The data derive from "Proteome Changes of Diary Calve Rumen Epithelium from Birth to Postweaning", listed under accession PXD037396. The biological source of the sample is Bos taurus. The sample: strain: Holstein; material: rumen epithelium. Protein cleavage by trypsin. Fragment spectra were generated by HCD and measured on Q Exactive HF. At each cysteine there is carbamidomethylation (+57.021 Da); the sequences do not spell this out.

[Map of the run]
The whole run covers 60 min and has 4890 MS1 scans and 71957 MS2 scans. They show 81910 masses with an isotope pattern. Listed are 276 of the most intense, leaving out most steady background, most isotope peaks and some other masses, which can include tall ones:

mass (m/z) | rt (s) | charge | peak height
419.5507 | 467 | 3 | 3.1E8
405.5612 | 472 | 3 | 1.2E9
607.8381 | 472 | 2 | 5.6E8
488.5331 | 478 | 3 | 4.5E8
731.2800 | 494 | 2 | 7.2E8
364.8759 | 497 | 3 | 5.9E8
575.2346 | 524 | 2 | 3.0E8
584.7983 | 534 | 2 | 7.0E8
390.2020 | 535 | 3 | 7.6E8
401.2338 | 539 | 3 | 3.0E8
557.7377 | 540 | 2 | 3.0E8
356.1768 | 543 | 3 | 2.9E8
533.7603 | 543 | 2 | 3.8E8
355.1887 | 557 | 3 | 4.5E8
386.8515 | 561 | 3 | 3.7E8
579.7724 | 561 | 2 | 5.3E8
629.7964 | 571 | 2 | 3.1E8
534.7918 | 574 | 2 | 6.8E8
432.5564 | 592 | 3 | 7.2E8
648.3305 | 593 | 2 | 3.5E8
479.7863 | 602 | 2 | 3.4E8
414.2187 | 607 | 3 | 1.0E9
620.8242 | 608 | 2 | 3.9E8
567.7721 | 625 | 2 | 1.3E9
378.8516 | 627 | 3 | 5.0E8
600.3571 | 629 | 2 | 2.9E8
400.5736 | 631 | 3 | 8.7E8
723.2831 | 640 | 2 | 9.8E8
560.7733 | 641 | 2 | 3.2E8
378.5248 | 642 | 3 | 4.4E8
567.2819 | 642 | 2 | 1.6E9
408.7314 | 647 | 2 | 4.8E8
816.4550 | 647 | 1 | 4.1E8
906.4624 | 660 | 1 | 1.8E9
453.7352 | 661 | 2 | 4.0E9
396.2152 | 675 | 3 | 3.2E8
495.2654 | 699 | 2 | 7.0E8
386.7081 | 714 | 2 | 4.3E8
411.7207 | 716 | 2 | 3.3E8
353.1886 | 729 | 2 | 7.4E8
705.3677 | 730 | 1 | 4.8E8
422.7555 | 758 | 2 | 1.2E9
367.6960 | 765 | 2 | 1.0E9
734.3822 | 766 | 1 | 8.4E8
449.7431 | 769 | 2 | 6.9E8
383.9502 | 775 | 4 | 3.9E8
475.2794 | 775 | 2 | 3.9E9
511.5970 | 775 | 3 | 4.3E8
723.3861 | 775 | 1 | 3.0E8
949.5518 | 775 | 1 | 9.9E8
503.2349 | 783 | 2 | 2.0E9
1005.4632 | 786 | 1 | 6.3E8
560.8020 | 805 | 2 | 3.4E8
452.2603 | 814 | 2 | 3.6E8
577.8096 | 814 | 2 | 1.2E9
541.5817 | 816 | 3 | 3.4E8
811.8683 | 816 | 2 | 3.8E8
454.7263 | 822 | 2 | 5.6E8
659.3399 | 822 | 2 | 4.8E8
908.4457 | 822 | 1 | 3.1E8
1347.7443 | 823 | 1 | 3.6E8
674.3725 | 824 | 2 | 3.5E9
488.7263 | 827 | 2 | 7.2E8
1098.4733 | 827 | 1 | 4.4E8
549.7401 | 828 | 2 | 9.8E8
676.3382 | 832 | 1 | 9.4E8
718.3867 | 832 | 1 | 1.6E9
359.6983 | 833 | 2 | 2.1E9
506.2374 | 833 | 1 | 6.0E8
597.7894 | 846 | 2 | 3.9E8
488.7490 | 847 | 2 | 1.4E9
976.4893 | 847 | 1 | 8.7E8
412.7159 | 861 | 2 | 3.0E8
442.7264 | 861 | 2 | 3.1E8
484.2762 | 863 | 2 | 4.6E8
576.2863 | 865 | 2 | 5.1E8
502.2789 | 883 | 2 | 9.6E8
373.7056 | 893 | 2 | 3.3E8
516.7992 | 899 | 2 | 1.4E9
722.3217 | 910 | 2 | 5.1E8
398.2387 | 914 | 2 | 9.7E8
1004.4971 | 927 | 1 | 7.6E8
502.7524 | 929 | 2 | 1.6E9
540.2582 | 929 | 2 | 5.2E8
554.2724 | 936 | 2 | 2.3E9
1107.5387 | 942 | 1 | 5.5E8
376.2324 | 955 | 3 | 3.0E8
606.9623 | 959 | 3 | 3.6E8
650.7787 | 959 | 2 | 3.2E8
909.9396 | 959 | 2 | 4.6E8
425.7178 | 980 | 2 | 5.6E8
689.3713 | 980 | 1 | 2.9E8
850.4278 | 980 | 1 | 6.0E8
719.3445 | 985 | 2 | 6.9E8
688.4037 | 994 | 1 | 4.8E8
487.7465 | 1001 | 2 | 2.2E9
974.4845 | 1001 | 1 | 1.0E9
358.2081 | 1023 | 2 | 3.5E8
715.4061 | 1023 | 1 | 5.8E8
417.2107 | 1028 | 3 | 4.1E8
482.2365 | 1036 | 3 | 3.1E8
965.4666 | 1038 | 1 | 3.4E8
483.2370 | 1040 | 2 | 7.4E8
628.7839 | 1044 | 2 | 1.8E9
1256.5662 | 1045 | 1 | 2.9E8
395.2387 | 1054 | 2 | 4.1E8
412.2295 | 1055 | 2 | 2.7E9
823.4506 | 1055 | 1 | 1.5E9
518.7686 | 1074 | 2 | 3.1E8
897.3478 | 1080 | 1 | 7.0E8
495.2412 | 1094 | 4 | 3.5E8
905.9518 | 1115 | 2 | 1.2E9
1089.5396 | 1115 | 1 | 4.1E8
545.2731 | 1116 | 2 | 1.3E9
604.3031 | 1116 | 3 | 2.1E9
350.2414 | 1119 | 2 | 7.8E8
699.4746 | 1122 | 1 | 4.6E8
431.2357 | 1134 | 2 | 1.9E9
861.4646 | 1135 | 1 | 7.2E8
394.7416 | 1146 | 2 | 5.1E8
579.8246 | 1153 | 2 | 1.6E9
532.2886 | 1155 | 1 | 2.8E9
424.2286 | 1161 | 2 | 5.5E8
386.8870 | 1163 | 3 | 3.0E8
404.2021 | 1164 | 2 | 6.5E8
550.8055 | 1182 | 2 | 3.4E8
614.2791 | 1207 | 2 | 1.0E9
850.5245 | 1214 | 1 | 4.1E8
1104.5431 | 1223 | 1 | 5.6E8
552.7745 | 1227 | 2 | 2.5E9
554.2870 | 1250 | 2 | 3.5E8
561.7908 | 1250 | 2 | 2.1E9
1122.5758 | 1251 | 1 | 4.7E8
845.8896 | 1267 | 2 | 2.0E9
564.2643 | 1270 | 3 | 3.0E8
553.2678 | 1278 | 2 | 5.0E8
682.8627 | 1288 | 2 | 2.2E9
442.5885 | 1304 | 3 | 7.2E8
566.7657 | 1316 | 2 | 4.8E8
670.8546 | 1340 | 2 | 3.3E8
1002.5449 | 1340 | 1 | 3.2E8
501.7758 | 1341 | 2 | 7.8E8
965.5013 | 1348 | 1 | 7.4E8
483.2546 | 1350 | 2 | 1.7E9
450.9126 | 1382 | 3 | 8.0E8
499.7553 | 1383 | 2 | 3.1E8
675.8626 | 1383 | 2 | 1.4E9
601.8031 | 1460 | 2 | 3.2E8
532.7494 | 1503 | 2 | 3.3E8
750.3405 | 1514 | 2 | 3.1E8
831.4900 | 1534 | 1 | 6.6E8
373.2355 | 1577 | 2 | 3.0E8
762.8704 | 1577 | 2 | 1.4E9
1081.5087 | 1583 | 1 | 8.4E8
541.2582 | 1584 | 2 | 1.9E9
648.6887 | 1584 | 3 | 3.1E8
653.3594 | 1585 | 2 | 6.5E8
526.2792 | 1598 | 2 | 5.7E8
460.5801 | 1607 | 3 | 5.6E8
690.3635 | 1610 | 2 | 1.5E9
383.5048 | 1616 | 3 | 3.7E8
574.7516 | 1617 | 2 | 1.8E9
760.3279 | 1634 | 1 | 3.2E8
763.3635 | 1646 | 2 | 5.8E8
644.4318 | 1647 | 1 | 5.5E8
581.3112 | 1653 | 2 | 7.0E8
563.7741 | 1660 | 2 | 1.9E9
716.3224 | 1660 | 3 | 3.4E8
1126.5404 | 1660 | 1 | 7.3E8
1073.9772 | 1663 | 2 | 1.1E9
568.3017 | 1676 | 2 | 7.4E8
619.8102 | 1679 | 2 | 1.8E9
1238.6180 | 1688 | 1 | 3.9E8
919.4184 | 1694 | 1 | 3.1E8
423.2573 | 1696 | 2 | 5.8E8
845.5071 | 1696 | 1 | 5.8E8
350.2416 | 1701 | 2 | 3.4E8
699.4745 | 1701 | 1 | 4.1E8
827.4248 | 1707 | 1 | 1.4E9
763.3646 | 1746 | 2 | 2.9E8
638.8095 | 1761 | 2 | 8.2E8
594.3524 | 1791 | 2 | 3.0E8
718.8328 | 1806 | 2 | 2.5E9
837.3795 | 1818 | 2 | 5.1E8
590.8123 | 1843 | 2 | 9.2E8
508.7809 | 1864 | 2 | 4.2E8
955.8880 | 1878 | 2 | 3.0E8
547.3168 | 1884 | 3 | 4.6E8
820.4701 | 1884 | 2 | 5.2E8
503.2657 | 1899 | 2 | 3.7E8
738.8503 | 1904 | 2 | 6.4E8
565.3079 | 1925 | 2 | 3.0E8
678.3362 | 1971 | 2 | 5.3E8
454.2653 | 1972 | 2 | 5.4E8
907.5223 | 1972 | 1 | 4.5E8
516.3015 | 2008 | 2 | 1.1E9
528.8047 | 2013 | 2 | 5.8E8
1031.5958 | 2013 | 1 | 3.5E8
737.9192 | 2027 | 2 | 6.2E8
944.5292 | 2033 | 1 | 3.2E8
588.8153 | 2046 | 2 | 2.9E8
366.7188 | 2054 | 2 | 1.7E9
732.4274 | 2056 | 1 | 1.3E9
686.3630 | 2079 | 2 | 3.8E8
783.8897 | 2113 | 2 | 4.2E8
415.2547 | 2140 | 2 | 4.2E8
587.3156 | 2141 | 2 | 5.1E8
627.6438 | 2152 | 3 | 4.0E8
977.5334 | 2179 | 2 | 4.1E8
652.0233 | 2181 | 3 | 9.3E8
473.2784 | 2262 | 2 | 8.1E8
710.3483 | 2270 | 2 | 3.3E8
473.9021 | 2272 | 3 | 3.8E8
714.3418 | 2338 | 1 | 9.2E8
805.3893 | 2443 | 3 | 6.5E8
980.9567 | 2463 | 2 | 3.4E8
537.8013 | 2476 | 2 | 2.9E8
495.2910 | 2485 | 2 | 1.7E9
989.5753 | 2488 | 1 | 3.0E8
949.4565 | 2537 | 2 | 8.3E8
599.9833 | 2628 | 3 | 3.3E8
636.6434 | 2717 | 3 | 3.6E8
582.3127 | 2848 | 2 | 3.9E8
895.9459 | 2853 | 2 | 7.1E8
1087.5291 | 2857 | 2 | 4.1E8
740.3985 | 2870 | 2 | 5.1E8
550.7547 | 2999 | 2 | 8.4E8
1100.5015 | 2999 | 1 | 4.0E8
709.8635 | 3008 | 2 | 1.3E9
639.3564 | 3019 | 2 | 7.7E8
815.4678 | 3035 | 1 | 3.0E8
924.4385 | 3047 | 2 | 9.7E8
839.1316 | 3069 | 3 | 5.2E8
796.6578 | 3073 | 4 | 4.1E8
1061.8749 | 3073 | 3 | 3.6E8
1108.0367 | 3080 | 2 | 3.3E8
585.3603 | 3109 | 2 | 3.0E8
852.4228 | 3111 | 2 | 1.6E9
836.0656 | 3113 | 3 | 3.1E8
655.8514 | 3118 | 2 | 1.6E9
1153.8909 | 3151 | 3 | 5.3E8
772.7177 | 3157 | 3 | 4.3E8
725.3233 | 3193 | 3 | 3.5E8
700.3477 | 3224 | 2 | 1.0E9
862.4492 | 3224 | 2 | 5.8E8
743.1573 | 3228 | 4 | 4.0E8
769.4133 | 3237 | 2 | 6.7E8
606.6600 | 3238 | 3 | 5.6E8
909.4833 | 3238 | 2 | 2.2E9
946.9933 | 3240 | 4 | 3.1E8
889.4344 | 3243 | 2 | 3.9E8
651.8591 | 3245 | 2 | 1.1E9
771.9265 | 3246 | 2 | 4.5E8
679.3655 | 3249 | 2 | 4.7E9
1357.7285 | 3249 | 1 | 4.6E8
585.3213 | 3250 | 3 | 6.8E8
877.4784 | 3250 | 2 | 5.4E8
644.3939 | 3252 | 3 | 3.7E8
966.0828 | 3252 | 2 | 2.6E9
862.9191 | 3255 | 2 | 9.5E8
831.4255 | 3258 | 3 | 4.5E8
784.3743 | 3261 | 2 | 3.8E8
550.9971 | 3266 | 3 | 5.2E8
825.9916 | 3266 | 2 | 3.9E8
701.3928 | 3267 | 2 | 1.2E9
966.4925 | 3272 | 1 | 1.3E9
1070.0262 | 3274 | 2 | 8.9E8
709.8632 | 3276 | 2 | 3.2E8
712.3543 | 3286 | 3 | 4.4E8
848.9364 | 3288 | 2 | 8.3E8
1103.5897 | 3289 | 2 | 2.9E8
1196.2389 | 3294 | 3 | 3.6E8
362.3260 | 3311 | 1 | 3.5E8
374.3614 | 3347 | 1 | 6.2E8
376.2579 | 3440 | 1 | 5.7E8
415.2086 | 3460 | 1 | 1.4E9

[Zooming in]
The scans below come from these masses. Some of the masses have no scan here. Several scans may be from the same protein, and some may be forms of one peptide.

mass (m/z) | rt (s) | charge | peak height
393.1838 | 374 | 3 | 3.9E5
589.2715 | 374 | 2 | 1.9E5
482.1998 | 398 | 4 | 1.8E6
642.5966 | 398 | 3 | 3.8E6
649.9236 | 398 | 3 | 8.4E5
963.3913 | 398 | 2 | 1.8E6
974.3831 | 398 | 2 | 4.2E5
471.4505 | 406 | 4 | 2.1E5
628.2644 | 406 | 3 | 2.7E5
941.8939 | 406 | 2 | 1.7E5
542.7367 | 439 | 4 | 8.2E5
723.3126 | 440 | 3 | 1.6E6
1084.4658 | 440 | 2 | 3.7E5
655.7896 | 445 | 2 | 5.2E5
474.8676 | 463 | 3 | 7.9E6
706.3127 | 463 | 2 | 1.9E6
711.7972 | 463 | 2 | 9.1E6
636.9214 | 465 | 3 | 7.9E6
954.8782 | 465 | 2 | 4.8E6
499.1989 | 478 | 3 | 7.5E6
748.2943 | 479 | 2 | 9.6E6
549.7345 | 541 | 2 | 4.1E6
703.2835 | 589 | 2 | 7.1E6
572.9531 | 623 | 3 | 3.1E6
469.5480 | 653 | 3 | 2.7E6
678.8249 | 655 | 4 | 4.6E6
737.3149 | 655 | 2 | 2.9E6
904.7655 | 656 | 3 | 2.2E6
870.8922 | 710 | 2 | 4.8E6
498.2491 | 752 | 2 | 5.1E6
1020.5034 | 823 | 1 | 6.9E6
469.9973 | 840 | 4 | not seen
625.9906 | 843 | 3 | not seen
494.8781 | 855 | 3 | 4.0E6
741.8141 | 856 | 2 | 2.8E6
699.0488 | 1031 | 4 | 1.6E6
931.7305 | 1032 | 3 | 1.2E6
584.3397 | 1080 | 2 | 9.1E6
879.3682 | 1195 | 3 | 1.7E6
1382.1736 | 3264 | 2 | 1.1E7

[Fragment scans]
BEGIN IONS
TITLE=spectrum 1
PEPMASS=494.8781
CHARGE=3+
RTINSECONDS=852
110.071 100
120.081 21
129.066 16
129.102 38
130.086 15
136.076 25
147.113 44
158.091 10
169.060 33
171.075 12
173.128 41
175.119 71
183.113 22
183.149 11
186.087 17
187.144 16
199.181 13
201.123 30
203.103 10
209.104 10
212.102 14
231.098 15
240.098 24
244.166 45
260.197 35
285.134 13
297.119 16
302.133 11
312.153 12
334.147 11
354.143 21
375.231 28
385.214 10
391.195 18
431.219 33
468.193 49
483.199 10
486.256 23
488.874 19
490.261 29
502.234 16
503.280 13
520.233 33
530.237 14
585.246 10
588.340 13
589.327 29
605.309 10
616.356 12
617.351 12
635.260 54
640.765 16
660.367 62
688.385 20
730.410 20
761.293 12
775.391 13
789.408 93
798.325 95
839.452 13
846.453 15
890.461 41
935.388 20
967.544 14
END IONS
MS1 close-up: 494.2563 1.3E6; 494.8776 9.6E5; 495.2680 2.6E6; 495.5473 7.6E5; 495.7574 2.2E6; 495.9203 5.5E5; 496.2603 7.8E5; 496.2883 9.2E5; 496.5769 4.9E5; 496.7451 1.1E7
Peak labels:
175.119,y1
391.195,y3
520.233,y4
635.260,y5
798.325,y6
935.388,y7
468.193,y7++
585.246,y9++
186.087,b2
502.234,y4-H2O
640.765,y10-NH3++
169.060,b2-NH3
297.119,b3-NH3
530.237,b5-H2O
334.147,b6-H2O++
158.091,a2
488.874,parent-H2O+++
110.071,immonium H
120.081,immonium F
136.076,immonium Y
Leading candidate: QGQSFHYDETDR [99%]
Apparently also in the isolation window: VTEAVDVTR, charge 2, m/z 495.26; its peaks: b2 201.123, y4 490.261, y5 589.327, y6 660.367, y7 789.408, y8 890.461

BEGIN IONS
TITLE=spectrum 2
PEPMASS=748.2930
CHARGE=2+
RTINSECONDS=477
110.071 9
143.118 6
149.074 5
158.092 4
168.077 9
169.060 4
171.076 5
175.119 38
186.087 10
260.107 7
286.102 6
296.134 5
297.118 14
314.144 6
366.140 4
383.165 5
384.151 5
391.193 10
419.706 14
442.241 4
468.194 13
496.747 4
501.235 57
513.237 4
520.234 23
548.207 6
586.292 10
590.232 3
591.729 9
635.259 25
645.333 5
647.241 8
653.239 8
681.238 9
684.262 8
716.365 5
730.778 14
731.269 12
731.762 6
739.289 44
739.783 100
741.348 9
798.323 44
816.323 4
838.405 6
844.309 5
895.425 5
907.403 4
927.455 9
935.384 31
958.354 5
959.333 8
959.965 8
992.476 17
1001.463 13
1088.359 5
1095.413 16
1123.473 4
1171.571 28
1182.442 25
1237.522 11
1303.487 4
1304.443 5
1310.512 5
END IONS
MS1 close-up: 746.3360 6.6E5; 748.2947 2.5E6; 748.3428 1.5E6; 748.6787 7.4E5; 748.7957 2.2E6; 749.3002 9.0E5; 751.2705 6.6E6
Peak labels:
175.119,y1
391.193,y3
520.234,y4
635.259,y5
798.323,y6
935.384,y7
468.194,y7++
1095.413,y8
548.207,y8++
1182.442,y9
591.729,y9++
1310.512,y10
684.262,y11++
186.087,b2
314.144,b3
647.241,y10-NH3++
168.077,b2-H2O
169.060,b2-NH3
296.134,b3-H2O
297.118,b3-NH3
383.165,b4-H2O
384.151,b4-NH3
681.238,b6-NH3
844.309,b7-NH3
958.354,b8-H2O
959.333,b8-NH3
1088.359,b9-NH3
1304.443,b11-NH3
158.092,a2
739.289,parent-H2O++
739.783,parent-NH3++
110.071,immonium H
Leading candidate: QGQSCHYDETDR [99%]

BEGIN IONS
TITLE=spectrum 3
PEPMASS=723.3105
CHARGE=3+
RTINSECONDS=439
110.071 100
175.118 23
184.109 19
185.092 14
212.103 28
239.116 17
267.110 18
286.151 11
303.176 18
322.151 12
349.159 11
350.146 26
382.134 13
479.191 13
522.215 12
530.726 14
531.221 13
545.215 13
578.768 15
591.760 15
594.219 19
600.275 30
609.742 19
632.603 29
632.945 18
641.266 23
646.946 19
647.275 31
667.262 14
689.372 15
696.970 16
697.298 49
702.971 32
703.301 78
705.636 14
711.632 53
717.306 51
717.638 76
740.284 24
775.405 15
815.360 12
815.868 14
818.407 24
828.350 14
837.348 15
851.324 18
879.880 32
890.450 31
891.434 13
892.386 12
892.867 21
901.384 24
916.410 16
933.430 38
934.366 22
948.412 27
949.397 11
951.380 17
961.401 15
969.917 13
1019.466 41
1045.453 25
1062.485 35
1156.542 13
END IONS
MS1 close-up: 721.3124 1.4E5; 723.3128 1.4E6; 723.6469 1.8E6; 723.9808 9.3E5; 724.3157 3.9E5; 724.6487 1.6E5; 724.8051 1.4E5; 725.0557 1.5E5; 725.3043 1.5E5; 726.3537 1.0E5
Peak labels:
175.118,y1
303.176,y2
689.372,y5
818.407,y6
933.430,y7
1062.485,y8
600.275,y9++
901.384,y14++
969.917,y15++
646.946,y15+++
740.284,b6
286.151,y2-NH3
916.410,y7-NH3
1045.453,y8-NH3
591.760,y9-NH3++
828.350,y13-NH3++
892.386,y14-H2O++
892.867,y14-NH3++
961.401,y15-NH3++
212.103,b2-H2O
349.159,b3-H2O
350.146,b3-NH3
479.191,b4-NH3
594.219,b5-NH3
851.324,b7-NH3
951.380,b8-H2O
545.215,b9-NH3++
609.742,b10-NH3++
667.262,b11-NH3++
717.306,parent-H2O+++
717.638,parent-NH3+++
239.116,int. TH
267.110,int. HE
382.134,int. HED
110.071,immonium H
647.275,y15+++ 13C
Leading candidate: QTHEDEQTHEDEQTR[Deamidated]QR [90%]

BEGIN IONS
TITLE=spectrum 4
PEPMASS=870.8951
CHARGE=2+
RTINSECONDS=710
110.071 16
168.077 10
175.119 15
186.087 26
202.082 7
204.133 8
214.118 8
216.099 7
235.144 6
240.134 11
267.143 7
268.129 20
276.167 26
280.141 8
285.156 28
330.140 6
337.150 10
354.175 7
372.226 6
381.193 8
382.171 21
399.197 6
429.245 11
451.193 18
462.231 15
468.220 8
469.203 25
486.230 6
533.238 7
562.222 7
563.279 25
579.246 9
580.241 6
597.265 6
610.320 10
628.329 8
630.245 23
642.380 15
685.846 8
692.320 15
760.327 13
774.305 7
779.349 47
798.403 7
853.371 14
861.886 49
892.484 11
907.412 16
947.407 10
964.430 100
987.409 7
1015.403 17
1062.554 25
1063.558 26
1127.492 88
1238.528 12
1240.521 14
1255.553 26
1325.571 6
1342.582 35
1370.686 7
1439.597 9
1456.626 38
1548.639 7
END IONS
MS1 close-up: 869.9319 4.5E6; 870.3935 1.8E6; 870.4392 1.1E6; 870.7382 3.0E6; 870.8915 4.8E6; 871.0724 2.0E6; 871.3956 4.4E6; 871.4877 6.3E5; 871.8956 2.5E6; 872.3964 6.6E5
Peak labels:
175.119,y1
276.167,y2
462.231,y4
563.279,y5
692.320,y6
779.349,y7
907.412,y8
964.430,y9
1127.492,y10
1255.553,y11
1342.582,y12
1456.626,y13
186.087,b2
285.156,b3
399.197,b4
486.230,b5
947.407,y9-NH3
1238.528,y11-NH3
1325.571,y12-NH3
1439.597,y13-NH3
168.077,b2-H2O
267.143,b3-H2O
268.129,b3-NH3
382.171,b4-NH3
468.220,b5-H2O
469.203,b5-NH3
597.265,b6-NH3
760.327,b7-NH3
861.886,parent-H2O++
202.082,int. NS
214.118,int. VN
216.099,int. SQ
330.140,int. NSQ
Leading candidate: QGVNSQYGQSETGETR [99%]

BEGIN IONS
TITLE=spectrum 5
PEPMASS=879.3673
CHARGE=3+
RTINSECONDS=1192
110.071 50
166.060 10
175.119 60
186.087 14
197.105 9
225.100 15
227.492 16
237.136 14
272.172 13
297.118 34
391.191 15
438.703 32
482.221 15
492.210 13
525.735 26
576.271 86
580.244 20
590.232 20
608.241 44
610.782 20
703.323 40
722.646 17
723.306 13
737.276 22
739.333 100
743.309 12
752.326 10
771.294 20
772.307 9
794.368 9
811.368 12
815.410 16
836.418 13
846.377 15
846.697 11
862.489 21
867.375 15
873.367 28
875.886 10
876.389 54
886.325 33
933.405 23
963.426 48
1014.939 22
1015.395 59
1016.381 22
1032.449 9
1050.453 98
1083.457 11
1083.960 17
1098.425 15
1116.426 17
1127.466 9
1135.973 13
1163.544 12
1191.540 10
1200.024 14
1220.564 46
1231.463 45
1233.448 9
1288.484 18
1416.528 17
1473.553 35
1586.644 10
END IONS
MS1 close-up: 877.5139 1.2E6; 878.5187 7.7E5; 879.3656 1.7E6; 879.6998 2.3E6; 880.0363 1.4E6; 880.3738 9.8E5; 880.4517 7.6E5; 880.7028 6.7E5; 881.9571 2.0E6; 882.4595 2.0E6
Peak labels:
175.119,y1
391.191,y3
576.271,y5
739.333,y6
876.389,y7
438.703,y7++
963.426,y8
482.221,y8++
1050.453,y9
525.735,y9++
1163.544,y10
1220.564,y11
610.782,y11++
703.323,y13++
811.368,y15++
875.886,y16++
933.405,y17++
1014.939,y18++
1083.457,y19++
297.118,b3
608.241,b6
771.294,b7
886.325,b8
1015.395,b9
1116.426,b10
1231.463,b11
1288.484,b12
1416.528,b13
1473.553,b14
737.276,b14++
1586.644,b15
1032.449,y9-H2O
752.326,y14-NH3++
867.375,y16-NH3++
590.232,b6-H2O
1098.425,b10-H2O
580.244,a6
743.309,a7
873.367,parent-H2O+++
186.087,int. GQ
197.105,int. SH-CO
225.100,int. SH
110.071,immonium H
1083.960,y19++ 13C
Leading candidate: [Gln->pyro-Glu]-QGQSSHYDETDGQGLSSHYGQTDR [99%]

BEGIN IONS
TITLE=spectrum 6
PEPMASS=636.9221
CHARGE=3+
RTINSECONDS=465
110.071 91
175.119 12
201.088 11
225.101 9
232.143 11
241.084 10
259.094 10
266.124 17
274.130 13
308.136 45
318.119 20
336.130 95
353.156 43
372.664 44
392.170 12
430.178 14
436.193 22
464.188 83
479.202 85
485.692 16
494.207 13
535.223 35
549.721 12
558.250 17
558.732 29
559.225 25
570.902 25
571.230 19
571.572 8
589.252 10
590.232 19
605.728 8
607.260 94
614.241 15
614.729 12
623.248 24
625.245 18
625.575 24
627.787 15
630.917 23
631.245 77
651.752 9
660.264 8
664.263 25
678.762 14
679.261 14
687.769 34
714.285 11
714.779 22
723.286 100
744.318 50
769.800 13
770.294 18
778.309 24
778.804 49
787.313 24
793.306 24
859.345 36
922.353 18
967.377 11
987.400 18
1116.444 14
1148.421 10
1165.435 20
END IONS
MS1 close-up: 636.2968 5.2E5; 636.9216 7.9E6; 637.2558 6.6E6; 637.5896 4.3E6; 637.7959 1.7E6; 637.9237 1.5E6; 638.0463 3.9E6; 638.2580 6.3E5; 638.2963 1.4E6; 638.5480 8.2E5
Peak labels:
175.119,y1
232.143,y2
392.170,y3
479.202,y4
607.260,y5
744.318,y6
372.664,y6++
859.345,y7
430.178,y7++
987.400,y8
494.207,y8++
1116.444,y9
558.732,y9++
623.248,y10++
687.769,y11++
723.286,y12++
787.313,y13++
570.902,y14+++
336.130,b3
464.188,b4
535.223,b5
664.263,b6
793.306,b7
922.353,b8
1165.435,b10
651.752,b11++
589.252,y5-H2O
590.232,y5-NH3
485.692,y8-NH3++
549.721,y9-H2O++
614.241,y10-H2O++
614.729,y10-NH3++
678.762,y11-H2O++
679.261,y11-NH3++
714.285,y12-H2O++
714.779,y12-NH3++
778.309,y13-H2O++
778.804,y13-NH3++
318.119,b3-H2O
1148.421,b10-NH3
308.136,a3
436.193,a4
630.917,parent-H2O+++
631.245,parent-NH3+++
201.088,int. AE
266.124,int. HQ
353.156,int. SHQ
110.071,immonium H
Leading candidate: [Gln->pyro-Glu]-QSHQAEEEQDHQSCGR [99%]

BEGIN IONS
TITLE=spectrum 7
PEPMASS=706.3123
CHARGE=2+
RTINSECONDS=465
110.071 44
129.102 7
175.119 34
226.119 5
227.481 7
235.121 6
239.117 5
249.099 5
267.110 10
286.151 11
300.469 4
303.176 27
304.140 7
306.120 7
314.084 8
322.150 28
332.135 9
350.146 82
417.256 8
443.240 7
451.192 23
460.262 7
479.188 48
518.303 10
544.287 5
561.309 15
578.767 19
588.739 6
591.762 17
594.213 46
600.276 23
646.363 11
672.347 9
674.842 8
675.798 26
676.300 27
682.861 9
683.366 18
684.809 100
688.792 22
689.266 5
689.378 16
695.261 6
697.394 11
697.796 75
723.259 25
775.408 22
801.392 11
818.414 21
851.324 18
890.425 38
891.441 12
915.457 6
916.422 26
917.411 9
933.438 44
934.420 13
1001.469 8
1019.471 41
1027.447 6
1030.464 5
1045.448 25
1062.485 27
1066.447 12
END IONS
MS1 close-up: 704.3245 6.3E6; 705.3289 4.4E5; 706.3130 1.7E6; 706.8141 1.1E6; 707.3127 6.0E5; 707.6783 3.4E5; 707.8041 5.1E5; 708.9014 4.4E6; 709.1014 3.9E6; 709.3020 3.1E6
Peak labels:
175.119,y1
303.176,y2
689.378,y5
818.414,y6
933.438,y7
1062.485,y8
600.276,y9++
350.146,b3
479.188,b4
594.213,b5
723.259,b6
286.151,y2-NH3
672.347,y5-NH3
801.392,y6-NH3
916.422,y7-NH3
1045.448,y8-NH3
591.762,y9-NH3++
332.135,b3-H2O
322.150,a3
451.192,a4
695.261,a6
697.796,parent-NH3++
249.099,int. HE-H2O
267.110,int. HE
110.071,immonium H
Leading candidate: [Gln->pyro-Glu]-QTHEDEETRQR [99%]

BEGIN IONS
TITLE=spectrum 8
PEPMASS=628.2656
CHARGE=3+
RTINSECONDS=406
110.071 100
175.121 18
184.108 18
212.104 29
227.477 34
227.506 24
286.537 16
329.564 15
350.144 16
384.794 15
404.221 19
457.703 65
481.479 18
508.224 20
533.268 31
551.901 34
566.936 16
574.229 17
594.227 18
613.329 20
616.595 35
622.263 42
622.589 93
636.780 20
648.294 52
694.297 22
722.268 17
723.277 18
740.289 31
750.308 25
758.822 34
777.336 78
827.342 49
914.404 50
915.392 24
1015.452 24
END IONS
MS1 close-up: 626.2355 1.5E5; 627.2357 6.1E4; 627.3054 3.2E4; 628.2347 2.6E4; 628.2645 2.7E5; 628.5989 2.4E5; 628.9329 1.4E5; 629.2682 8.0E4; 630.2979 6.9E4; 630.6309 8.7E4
Relative to scan 3, this peptide measures about 285.13 Da lighter. Shared peaks include scan 3's b6 and y1. Shifted by that mass, divided by the ion's charge: scan 3's y6 to 533.268 (y4 here), y7 to 648.294 (y5 here), y8 to 777.336 (y6 here), y9++ to 457.703 (y7++ here), y14++ to 758.822 (y12++ here).
Peak labels:
175.121,y1
404.221,y3
533.268,y4
648.294,y5
777.336,y6
914.404,y7
457.703,y7++
1015.452,y8
508.224,y8++
636.780,y10++
694.297,y11++
758.822,y12++
827.342,y13++
551.901,y13+++
740.289,b6
750.308,y12-NH3++
212.104,b2-H2O
350.144,b3-NH3
594.227,b5-NH3
722.268,b6-H2O
622.263,parent-H2O+++
622.589,parent-NH3+++
110.071,immonium H
Leading candidate: QTHEDEQTHEDEQTR [99%]

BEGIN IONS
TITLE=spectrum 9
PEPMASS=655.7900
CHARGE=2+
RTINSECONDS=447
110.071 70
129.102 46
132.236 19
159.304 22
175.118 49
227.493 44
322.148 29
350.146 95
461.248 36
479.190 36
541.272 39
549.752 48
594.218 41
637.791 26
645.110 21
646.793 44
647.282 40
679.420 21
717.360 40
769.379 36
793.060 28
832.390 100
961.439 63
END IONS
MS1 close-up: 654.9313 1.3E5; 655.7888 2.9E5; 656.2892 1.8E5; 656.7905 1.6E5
Peak labels:
175.118,y1
461.248,y4
717.360,y6
832.390,y7
961.439,y8
549.752,y9++
350.146,b3
479.190,b4
594.218,b5
322.148,a3
646.793,parent-H2O++
647.282,parent-NH3++
110.071,immonium H
Leading candidate: [Gln->pyro-Glu]-QTHEDQQTGQR [99%]

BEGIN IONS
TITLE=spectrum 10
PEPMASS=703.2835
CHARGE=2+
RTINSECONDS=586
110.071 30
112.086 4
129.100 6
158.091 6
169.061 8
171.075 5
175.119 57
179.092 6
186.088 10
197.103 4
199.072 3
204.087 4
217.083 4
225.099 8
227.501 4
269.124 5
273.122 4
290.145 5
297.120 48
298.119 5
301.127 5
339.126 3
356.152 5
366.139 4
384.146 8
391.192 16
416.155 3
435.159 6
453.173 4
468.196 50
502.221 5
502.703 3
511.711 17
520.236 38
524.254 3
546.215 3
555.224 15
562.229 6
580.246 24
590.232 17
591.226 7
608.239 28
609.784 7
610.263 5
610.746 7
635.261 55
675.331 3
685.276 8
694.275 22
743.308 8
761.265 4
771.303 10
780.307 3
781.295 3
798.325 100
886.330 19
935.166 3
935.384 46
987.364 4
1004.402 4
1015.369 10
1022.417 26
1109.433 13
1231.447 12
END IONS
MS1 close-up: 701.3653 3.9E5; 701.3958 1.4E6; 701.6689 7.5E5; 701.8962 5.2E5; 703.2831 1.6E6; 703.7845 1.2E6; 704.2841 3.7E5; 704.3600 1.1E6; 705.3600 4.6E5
Peak labels:
175.119,y1
290.145,y2
391.192,y3
520.236,y4
635.261,y5
798.325,y6
935.384,y7
468.196,y7++
1022.417,y8
511.711,y8++
555.224,y9++
169.061,b2
297.120,b3
384.146,b4
608.239,b6
771.303,b7
886.330,b8
1015.369,b9
1231.447,b11
158.091,y1-NH3
273.122,y2-NH3
502.221,y4-H2O
780.307,y6-H2O
781.295,y6-NH3
1004.402,y8-H2O
502.703,y8-H2O++
610.746,y10-NH3++
366.139,b4-H2O
453.173,b5-H2O
590.232,b6-H2O
435.159,b8-NH3++
269.124,a3
580.246,a6
743.308,a7
694.275,parent-H2O++
186.088,int. GQ
197.103,int. SH-CO
199.072,int. TD-H2O
217.083,int. TD
225.099,int. SH
301.127,int. HY
416.155,int. HYD
110.071,immonium H
112.086,immonium R-NH3
Leading candidate: [Gln->pyro-Glu]-QGQSSHYDETDR [99%]

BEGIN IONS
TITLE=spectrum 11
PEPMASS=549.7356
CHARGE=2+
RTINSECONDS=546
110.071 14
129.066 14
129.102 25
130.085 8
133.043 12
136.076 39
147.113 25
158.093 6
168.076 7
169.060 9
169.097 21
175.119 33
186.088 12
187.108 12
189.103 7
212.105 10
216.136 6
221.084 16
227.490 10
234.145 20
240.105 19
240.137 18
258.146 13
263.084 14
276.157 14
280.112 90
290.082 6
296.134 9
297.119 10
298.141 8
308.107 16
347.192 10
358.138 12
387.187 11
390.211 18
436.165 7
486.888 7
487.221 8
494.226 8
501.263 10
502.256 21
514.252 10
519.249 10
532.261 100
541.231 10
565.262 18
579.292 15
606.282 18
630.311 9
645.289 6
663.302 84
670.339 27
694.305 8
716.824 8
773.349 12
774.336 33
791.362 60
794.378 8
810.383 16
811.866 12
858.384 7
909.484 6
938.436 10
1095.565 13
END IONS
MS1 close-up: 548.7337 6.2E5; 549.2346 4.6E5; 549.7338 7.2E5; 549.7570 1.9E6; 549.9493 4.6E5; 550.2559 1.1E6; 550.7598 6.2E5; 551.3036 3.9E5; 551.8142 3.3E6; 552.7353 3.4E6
Peak labels:
175.119,y1
390.211,y4
519.249,y5
606.282,y6
663.302,y7
791.362,y8
938.436,y9
308.107,b2
436.165,b3
158.093,y1-NH3
645.289,y7-H2O
773.349,y8-H2O
774.336,y8-NH3
133.043,a1
280.112,a2
541.231,parent-NH3++
Leading candidate: CFQGSEGASR [99%]

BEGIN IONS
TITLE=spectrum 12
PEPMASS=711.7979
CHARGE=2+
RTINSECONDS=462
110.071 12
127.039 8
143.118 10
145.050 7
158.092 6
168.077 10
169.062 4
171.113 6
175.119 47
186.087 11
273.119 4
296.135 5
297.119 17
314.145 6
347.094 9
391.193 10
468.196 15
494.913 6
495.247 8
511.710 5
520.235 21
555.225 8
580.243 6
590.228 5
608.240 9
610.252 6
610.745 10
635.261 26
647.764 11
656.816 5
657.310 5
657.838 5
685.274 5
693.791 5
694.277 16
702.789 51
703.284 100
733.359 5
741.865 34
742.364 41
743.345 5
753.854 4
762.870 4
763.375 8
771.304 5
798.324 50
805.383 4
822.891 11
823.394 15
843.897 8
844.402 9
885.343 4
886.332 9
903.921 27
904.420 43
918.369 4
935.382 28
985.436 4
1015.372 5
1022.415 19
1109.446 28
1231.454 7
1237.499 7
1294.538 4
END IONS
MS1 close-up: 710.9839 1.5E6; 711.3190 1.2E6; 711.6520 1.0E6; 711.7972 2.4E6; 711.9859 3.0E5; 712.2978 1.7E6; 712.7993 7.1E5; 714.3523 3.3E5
Compared with scan 10, the neutral mass is about 17.03 Da heavier. Recurring here: scan 10's y4, y5, y6, y7, y7++, y8, y8++ and y9++. Shifted by that mass: that scan's b2 to 186.087, b3 to 314.145.
Peak labels:
175.119,y1
391.193,y3
520.235,y4
635.261,y5
798.324,y6
935.382,y7
468.196,y7++
1022.415,y8
511.710,y8++
1109.446,y9
555.225,y9++
1237.499,y10
1294.538,y11
647.764,y11++
186.087,b2
314.145,b3
273.119,y2-NH3
610.252,y10-H2O++
610.745,y10-NH3++
168.077,b2-H2O
169.062,b2-NH3
296.135,b3-H2O
297.119,b3-NH3
608.240,b6-NH3
771.304,b7-NH3
885.343,b8-H2O
886.332,b8-NH3
1015.372,b9-NH3
1231.454,b11-NH3
158.092,a2
702.789,parent-H2O++
703.284,parent-NH3++
110.071,immonium H
Leading candidate: QGQSSHYDETDR [99%]

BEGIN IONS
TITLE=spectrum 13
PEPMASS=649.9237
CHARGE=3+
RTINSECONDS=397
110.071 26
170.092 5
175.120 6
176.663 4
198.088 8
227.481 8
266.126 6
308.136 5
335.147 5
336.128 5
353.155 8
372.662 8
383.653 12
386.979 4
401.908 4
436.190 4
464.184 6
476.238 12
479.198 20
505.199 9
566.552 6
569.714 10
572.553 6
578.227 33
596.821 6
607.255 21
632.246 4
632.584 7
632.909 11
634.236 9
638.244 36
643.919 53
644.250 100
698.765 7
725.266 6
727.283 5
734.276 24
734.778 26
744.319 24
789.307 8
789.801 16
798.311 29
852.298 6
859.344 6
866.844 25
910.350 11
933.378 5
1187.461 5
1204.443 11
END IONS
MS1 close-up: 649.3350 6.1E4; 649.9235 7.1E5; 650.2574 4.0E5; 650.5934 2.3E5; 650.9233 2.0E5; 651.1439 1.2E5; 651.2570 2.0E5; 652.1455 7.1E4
Against scan 6, this peptide measures about 39.00 Da heavier. Recurring here: that scan's y1, y4, y5, y6 and y6++. Moved by the same mass: that scan's b10 to 1204.443.
Peak labels:
175.120,y1
479.198,y4
607.255,y5
744.319,y6
372.662,y6++
505.199,y8++
569.714,y9++
634.236,y10++
698.765,y11++
734.276,y12++
798.311,y13++
866.844,y14++
578.227,y14+++
910.350,y15++
353.155,b3
1204.443,b10
727.283,y6-NH3
725.266,y12-H2O++
789.307,y13-H2O++
789.801,y13-NH3++
198.088,b2-H2O
335.147,b3-H2O
336.128,b3-NH3
464.184,b4-NH3
643.919,parent-H2O+++
644.250,parent-NH3+++
266.126,int. HQ
110.071,immonium H
734.778,y12++ 13C
Leading candidate: QSHQAEEEQDHQSCGR + a sodium ion in place of a proton (+21.982 Da) (site open) [90%]

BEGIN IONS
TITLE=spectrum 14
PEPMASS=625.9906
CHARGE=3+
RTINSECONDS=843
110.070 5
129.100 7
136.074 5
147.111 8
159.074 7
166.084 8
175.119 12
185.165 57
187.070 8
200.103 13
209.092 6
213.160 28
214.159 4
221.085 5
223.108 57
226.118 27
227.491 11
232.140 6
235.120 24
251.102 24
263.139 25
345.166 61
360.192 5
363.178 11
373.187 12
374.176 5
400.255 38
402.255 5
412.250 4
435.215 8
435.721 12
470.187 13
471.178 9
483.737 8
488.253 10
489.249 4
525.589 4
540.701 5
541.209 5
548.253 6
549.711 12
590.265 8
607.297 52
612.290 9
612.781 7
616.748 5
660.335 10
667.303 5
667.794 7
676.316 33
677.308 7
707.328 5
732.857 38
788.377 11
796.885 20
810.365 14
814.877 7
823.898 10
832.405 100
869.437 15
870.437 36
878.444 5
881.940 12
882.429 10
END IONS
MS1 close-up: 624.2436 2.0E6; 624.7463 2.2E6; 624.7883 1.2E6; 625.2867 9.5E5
Peak labels:
175.119,y1
232.140,y2
810.365,y7
483.737,y8++
548.253,y9++
612.290,y10++
676.316,y11++
732.857,y12++
796.885,y13++
832.405,y14++
881.940,y15++
213.160,b2
412.250,b4
667.303,y11-H2O++
667.794,y11-NH3++
788.377,y13-NH3++
823.898,y14-NH3++
185.165,a2
110.070,immonium H
Leading candidate: LVAQIQQERPPCHSGR [99%]

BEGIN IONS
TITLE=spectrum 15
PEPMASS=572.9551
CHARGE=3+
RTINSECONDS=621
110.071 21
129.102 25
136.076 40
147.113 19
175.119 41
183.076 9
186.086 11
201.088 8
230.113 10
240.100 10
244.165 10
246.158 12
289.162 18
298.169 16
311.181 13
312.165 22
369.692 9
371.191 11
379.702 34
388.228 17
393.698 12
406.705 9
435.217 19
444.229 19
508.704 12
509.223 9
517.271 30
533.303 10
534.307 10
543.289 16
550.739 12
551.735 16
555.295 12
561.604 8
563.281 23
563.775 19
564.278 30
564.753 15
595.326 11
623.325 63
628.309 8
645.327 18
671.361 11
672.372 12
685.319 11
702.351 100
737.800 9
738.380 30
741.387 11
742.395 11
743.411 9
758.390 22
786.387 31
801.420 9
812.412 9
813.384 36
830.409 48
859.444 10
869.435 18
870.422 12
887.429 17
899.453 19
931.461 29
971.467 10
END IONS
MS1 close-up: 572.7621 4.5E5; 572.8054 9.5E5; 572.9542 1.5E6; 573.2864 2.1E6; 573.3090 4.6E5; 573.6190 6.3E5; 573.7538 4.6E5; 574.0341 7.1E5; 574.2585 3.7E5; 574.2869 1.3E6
Peak labels:
175.119,y1
289.162,y2
388.228,y3
517.271,y4
645.327,y5
702.351,y6
830.409,y7
931.461,y8
311.181,b3
623.325,b6
312.165,b6++
786.387,b7
393.698,b7++
887.429,b8
628.309,y5-NH3
685.319,y6-NH3
813.384,y7-NH3
406.705,y7-H2O++
435.217,b8-H2O++
595.326,a6
758.390,a7
859.444,a8
186.086,int. QG
230.113,int. TQ
136.076,immonium Y
Leading candidate: PGRPSQYTQGQEVNR [99%]

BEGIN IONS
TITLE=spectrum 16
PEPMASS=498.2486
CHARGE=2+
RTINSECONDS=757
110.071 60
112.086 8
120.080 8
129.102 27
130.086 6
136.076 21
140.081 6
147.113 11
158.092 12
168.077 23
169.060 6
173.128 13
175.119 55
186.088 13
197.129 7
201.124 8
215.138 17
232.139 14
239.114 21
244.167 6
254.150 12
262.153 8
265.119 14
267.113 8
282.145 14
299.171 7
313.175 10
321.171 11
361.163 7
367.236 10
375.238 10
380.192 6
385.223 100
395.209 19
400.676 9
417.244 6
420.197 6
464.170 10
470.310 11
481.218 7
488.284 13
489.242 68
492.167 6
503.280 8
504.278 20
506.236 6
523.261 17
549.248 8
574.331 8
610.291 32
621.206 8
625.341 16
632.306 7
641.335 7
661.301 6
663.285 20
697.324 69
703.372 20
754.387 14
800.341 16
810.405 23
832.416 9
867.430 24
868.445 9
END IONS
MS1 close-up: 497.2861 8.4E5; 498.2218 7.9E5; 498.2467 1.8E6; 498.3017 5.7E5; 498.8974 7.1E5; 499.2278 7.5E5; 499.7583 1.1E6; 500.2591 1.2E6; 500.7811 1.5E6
Peak labels:
175.119,y1
232.139,y2
523.261,y4
610.291,y5
697.324,y6
810.405,y7
867.430,y8
186.088,b2
299.171,b3
506.236,y4-NH3
168.077,b2-H2O
169.060,b2-NH3
282.145,b3-NH3
158.092,a2
489.242,parent-H2O++
112.086,immonium R-NH3
136.076,immonium Y
Leading candidate: QGLSSQYGR [99%]

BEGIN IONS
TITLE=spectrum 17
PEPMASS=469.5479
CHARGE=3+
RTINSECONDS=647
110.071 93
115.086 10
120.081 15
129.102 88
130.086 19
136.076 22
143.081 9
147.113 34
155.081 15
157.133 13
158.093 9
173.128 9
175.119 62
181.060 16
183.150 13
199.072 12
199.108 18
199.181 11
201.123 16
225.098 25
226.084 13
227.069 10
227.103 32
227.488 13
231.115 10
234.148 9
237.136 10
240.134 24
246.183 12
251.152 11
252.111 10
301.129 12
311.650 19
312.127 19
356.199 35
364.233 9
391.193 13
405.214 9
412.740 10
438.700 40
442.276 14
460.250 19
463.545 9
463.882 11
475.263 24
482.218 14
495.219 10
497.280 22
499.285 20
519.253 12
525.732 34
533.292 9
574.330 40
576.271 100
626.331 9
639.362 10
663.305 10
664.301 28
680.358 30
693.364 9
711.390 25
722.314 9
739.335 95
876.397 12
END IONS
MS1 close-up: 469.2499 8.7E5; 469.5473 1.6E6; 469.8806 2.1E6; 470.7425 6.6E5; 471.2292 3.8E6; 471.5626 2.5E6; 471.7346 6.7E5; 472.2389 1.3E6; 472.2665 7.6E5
Peak labels:
175.119,y1
391.193,y3
519.253,y4
576.271,y5
739.335,y6
876.397,y7
438.700,y7++
482.218,y8++
525.732,y9++
158.093,y1-NH3
722.314,y6-NH3
226.084,b2-H2O
227.069,b2-NH3
463.545,parent-H2O+++
312.127,int. SSH
110.071,immonium H
136.076,immonium Y
463.882,parent-H2O+++ 13C
Leading candidate: QDLSSHYGQTDR [99%]

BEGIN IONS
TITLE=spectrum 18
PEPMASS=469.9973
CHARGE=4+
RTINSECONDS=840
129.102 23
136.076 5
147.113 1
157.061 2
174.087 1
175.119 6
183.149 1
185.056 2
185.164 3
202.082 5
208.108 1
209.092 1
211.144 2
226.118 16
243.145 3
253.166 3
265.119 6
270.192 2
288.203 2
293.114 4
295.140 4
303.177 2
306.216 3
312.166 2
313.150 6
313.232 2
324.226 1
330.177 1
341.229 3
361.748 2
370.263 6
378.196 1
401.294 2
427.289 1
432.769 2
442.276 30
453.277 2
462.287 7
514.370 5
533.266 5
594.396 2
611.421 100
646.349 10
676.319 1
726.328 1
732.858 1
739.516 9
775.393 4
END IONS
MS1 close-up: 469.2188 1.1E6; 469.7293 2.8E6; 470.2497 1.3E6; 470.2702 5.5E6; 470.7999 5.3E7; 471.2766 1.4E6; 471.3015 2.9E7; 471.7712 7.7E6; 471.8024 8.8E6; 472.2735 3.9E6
Peak labels:
175.119,y1
676.319,y11++
732.858,y12++
185.164,a2
Leading candidate: LVAQIQQERPPCHSGR with an M+1 precursor [50%]; alternatively another sequence or form [50%]

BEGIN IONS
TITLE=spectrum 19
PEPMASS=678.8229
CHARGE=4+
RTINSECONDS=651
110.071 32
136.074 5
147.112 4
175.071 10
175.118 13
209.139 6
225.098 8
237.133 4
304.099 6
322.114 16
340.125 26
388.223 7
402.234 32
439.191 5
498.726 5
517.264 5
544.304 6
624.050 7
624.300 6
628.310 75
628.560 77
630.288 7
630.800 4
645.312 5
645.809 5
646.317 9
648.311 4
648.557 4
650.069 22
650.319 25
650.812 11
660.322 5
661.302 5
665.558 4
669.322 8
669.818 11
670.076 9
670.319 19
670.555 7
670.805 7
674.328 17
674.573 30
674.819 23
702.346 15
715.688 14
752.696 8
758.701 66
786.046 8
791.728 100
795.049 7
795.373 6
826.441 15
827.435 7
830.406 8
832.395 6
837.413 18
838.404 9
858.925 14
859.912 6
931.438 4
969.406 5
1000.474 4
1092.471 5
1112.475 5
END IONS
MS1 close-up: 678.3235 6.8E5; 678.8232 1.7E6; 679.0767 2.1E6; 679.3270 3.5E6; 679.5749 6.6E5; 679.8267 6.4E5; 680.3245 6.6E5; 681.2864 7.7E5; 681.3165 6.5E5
Relative to scan 15, this peptide measures about 995.42 Da heavier. Shared peaks include that scan's y1, y3, y4, y6 and y7.
Peak labels:
175.118,y1
388.223,y3
517.264,y4
702.346,y6
830.406,y7
858.925,y15++
715.688,y19+++
758.701,y20+++
791.728,y21+++
837.413,y22+++
650.069,y23++++
340.125,b3
439.191,b4
498.726,b9++
628.310,y5-NH3
1000.474,y18-NH3++
322.114,b3-H2O
645.312,b12-NH3++
175.071,a2
674.328,parent-H2O++++
674.573,parent-NH3++++
209.139,int. HV-CO
225.098,int. SH
237.133,int. HV
110.071,immonium H
136.074,immonium Y
645.809,b12-NH3++ 13C
650.319,y23++++ 13C
674.819,parent-NH3++++ 13C
Leading candidate: DSHVEQSGRPGRPSQYTQGQEVNR [90%]

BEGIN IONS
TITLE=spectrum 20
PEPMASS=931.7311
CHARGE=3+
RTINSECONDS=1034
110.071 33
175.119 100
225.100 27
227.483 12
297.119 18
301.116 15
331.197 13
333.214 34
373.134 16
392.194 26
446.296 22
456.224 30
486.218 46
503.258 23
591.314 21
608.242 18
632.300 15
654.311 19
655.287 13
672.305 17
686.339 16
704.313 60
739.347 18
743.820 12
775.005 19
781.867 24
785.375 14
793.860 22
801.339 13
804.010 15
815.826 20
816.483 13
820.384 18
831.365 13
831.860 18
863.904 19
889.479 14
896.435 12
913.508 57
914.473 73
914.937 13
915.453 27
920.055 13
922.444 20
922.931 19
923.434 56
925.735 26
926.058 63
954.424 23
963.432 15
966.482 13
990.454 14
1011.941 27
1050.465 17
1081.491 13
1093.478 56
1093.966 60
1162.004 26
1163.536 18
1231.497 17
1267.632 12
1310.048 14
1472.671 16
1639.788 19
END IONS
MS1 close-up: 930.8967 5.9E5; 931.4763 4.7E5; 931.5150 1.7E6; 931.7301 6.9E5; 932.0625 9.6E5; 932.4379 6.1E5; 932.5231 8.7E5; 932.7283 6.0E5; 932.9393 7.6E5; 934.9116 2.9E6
Relative to scan 10, this peptide measures about 1387.62 Da heavier. The peaks in common include scan 10's b3, b6 and y1. Shifted by that mass, divided by the ion's charge: that scan's y7++ to 1162.004 (y19++ here).
Peak labels:
175.119,y1
739.347,y6
963.432,y8
1050.465,y9
1163.536,y10
781.867,y13++
954.424,y16++
1011.941,y17++
1093.478,y18++
1162.004,y19++
297.119,b3
608.242,b6
815.826,b14++
1310.048,b23++
925.735,parent-H2O+++
926.058,parent-NH3+++
110.071,immonium H
Leading candidate: [Gln->pyro-Glu]-QGQSSHYDETDRQDLSSHYGQTDR [90%]

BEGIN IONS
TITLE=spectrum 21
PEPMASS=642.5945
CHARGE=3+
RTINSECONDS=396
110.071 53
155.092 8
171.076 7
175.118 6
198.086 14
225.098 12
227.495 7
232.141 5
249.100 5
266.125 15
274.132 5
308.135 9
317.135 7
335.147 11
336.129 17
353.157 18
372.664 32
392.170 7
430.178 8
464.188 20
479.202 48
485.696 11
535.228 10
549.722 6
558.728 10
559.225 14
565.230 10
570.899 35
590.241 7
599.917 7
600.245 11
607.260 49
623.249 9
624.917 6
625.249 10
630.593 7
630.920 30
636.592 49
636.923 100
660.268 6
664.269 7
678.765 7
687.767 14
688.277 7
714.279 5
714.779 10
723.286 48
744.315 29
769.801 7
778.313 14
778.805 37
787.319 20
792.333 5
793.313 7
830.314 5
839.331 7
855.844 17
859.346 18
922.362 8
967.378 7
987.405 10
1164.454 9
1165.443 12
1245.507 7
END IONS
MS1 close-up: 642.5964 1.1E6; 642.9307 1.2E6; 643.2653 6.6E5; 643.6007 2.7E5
Against scan 6, this peptide measures about 17.02 Da heavier. Recurring here: scan 6's y7++, y8, y9++, y10++, y11++, y12++, y13++ and y14+++. Shifted by that mass, divided by the ion's charge: scan 6's b3 to 353.157, b11++ to 660.268.
Peak labels:
175.118,y1
232.141,y2
392.170,y3
479.202,y4
607.260,y5
744.315,y6
372.664,y6++
859.346,y7
430.178,y7++
987.405,y8
558.728,y9++
623.249,y10++
687.767,y11++
723.286,y12++
787.319,y13++
855.844,y14++
570.899,y14+++
353.157,b3
660.268,b11++
590.241,y5-NH3
485.696,y8-NH3++
549.722,y9-H2O++
678.765,y11-H2O++
714.279,y12-H2O++
714.779,y12-NH3++
778.313,y13-H2O++
778.805,y13-NH3++
198.086,b2-H2O
335.147,b3-H2O
336.129,b3-NH3
464.188,b4-NH3
535.228,b5-NH3
664.269,b6-NH3
792.333,b7-H2O
793.313,b7-NH3
922.362,b8-NH3
1164.454,b10-H2O
1165.443,b10-NH3
636.592,parent-H2O+++
636.923,parent-NH3+++
225.098,int. SH
266.125,int. HQ
110.071,immonium H
Leading candidate: QSHQAEEEQDHQSCGR [99%]

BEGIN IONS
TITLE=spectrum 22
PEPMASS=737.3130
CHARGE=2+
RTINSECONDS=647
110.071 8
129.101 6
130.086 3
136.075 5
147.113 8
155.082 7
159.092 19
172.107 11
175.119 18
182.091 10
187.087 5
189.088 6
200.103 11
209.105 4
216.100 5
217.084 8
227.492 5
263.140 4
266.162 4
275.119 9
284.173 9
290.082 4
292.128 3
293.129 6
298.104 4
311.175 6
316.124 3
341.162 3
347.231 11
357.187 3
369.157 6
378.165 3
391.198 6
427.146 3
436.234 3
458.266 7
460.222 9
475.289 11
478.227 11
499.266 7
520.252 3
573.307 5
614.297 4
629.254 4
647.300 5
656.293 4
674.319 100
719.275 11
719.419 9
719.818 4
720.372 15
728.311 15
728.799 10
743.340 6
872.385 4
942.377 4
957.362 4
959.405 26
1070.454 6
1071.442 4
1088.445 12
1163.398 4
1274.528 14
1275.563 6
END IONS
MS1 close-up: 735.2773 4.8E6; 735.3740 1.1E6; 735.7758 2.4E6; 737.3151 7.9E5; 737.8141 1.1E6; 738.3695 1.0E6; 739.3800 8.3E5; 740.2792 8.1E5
Peak labels:
147.113,y1
284.173,y2
499.266,y4
614.297,y5
743.340,y6
872.385,y7
959.405,y8
1088.445,y9
1274.528,y10
200.103,b2
129.101,y1-H2O
130.086,y1-NH3
266.162,y2-H2O
942.377,y8-NH3
1070.454,y9-H2O
1071.442,y9-NH3
629.254,y10-NH3++
182.091,b2-H2O
369.157,b3-NH3
957.362,b8-H2O
172.107,a2
728.311,parent-H2O++
728.799,parent-NH3++
110.071,immonium H
159.092,immonium W
Leading candidate: QAWESEEDSQHK [99%]

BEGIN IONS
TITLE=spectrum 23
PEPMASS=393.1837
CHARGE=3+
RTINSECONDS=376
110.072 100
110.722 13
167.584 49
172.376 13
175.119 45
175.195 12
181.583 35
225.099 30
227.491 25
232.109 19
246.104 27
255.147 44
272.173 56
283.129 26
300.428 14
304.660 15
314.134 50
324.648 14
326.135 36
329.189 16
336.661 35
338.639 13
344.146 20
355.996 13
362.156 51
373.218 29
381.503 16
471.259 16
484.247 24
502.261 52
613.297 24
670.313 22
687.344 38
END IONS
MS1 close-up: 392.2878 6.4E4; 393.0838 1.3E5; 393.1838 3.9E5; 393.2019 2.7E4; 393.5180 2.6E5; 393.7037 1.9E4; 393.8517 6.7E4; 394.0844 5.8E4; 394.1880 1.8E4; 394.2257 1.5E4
Peak labels:
175.119,y1
272.173,y2
373.218,y3
502.261,y4
687.344,y6
225.099,b2
362.156,b3
181.583,b3++
246.104,b4++
338.639,b6++
255.147,y2-NH3
484.247,y4-H2O
613.297,y5-NH3
670.313,y6-NH3
344.146,b3-H2O
110.072,immonium H
Leading candidate: HSHEGQETPR [99%]

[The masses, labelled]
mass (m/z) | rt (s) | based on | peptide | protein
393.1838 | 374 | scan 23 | HSHEGQETPR | RPTN
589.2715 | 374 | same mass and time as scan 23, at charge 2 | HSHEGQETPR | RPTN
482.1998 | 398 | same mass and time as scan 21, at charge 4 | QSHQAEEEQDHQSCGR | RPTN
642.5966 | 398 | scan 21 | QSHQAEEEQDHQSCGR | RPTN
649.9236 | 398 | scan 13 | QSHQAEEEQDHQSCGR, carrying a sodium ion in place of a proton (+21.982 Da) at an undetermined site | RPTN
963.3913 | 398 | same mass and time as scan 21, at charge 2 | QSHQAEEEQDHQSCGR | RPTN
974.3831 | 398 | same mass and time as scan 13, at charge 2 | QSHQAEEEQDHQSCGR + a sodium ion in place of a proton (+21.982 Da) (site open) | RPTN
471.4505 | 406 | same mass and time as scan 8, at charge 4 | QTHEDEQTHEDEQTR | RPTN
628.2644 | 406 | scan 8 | QTHEDEQTHEDEQTR | RPTN
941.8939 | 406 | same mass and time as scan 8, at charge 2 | QTHEDEQTHEDEQTR | RPTN
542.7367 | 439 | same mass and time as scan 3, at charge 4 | QTHEDEQTHEDEQTR[Deamidated]QR | RPTN
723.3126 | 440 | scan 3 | QTHEDEQTHEDEQTR[Deamidated]QR | RPTN
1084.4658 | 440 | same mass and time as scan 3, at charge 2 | QTHEDEQTHEDEQTR[Deamidated]QR | RPTN
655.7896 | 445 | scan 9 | [Gln->pyro-Glu]-QTHEDQQTGQR | RPTN
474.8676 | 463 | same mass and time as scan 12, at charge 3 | QGQSSHYDETDR | RPTN
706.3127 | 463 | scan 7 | [Gln->pyro-Glu]-QTHEDEETRQR | RPTN
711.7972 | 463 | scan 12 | QGQSSHYDETDR | RPTN
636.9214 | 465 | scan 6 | [Gln->pyro-Glu]-QSHQAEEEQDHQSCGR | RPTN
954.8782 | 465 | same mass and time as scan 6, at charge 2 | [Gln->pyro-Glu]-QSHQAEEEQDHQSCGR | RPTN
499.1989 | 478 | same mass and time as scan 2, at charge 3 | QGQSCHYDETDR | RPTN
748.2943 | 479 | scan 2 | QGQSCHYDETDR | RPTN
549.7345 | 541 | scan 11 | CFQGSEGASR | RPTN
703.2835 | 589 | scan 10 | [Gln->pyro-Glu]-QGQSSHYDETDR | RPTN
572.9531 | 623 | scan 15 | PGRPSQYTQGQEVNR | RPTN
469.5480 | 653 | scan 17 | QDLSSHYGQTDR | RPTN
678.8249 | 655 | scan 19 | DSHVEQSGRPGRPSQYTQGQEVNR | RPTN
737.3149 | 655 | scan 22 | QAWESEEDSQHK | RPTN
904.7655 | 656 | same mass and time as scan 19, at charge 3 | DSHVEQSGRPGRPSQYTQGQEVNR | RPTN
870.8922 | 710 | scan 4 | QGVNSQYGQSETGETR | RPTN
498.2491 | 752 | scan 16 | QGLSSQYGR | RPTN
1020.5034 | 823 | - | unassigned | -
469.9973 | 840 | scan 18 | LVAQIQQERPPCHSGR with an M+1 precursor (only a guess) | RPTN, if the peptide is right
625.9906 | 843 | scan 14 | LVAQIQQERPPCHSGR | RPTN
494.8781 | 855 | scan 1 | QGQSFHYDETDR | RPTN
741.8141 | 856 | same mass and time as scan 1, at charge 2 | QGQSFHYDETDR | RPTN
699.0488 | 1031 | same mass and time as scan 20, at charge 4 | [Gln->pyro-Glu]-QGQSSHYDETDRQDLSSHYGQTDR | RPTN
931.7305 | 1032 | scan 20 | [Gln->pyro-Glu]-QGQSSHYDETDRQDLSSHYGQTDR | RPTN
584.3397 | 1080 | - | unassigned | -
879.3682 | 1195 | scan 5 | [Gln->pyro-Glu]-QGQSSHYDETDGQGLSSHYGQTDR | RPTN
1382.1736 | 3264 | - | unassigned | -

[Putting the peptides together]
- Scans 1, 2, 3, 4, 5, 6, 7, 8, 9, 10, 11, 12, 13, 14, 15, 16, 17, 19, 20, 21, 22 and 23: 19 peptides of Repetin (RPTN, A0A3Q1M4I0). These scans cover residues 416-424, 452-463, 488-511, 560-571, 596-619, 668-679, 764-779, 783-816, 833-860, 884-909, 929-939, 999-1009 and 1111-1127 of its 1236 residues. Scan 18 may belong here too.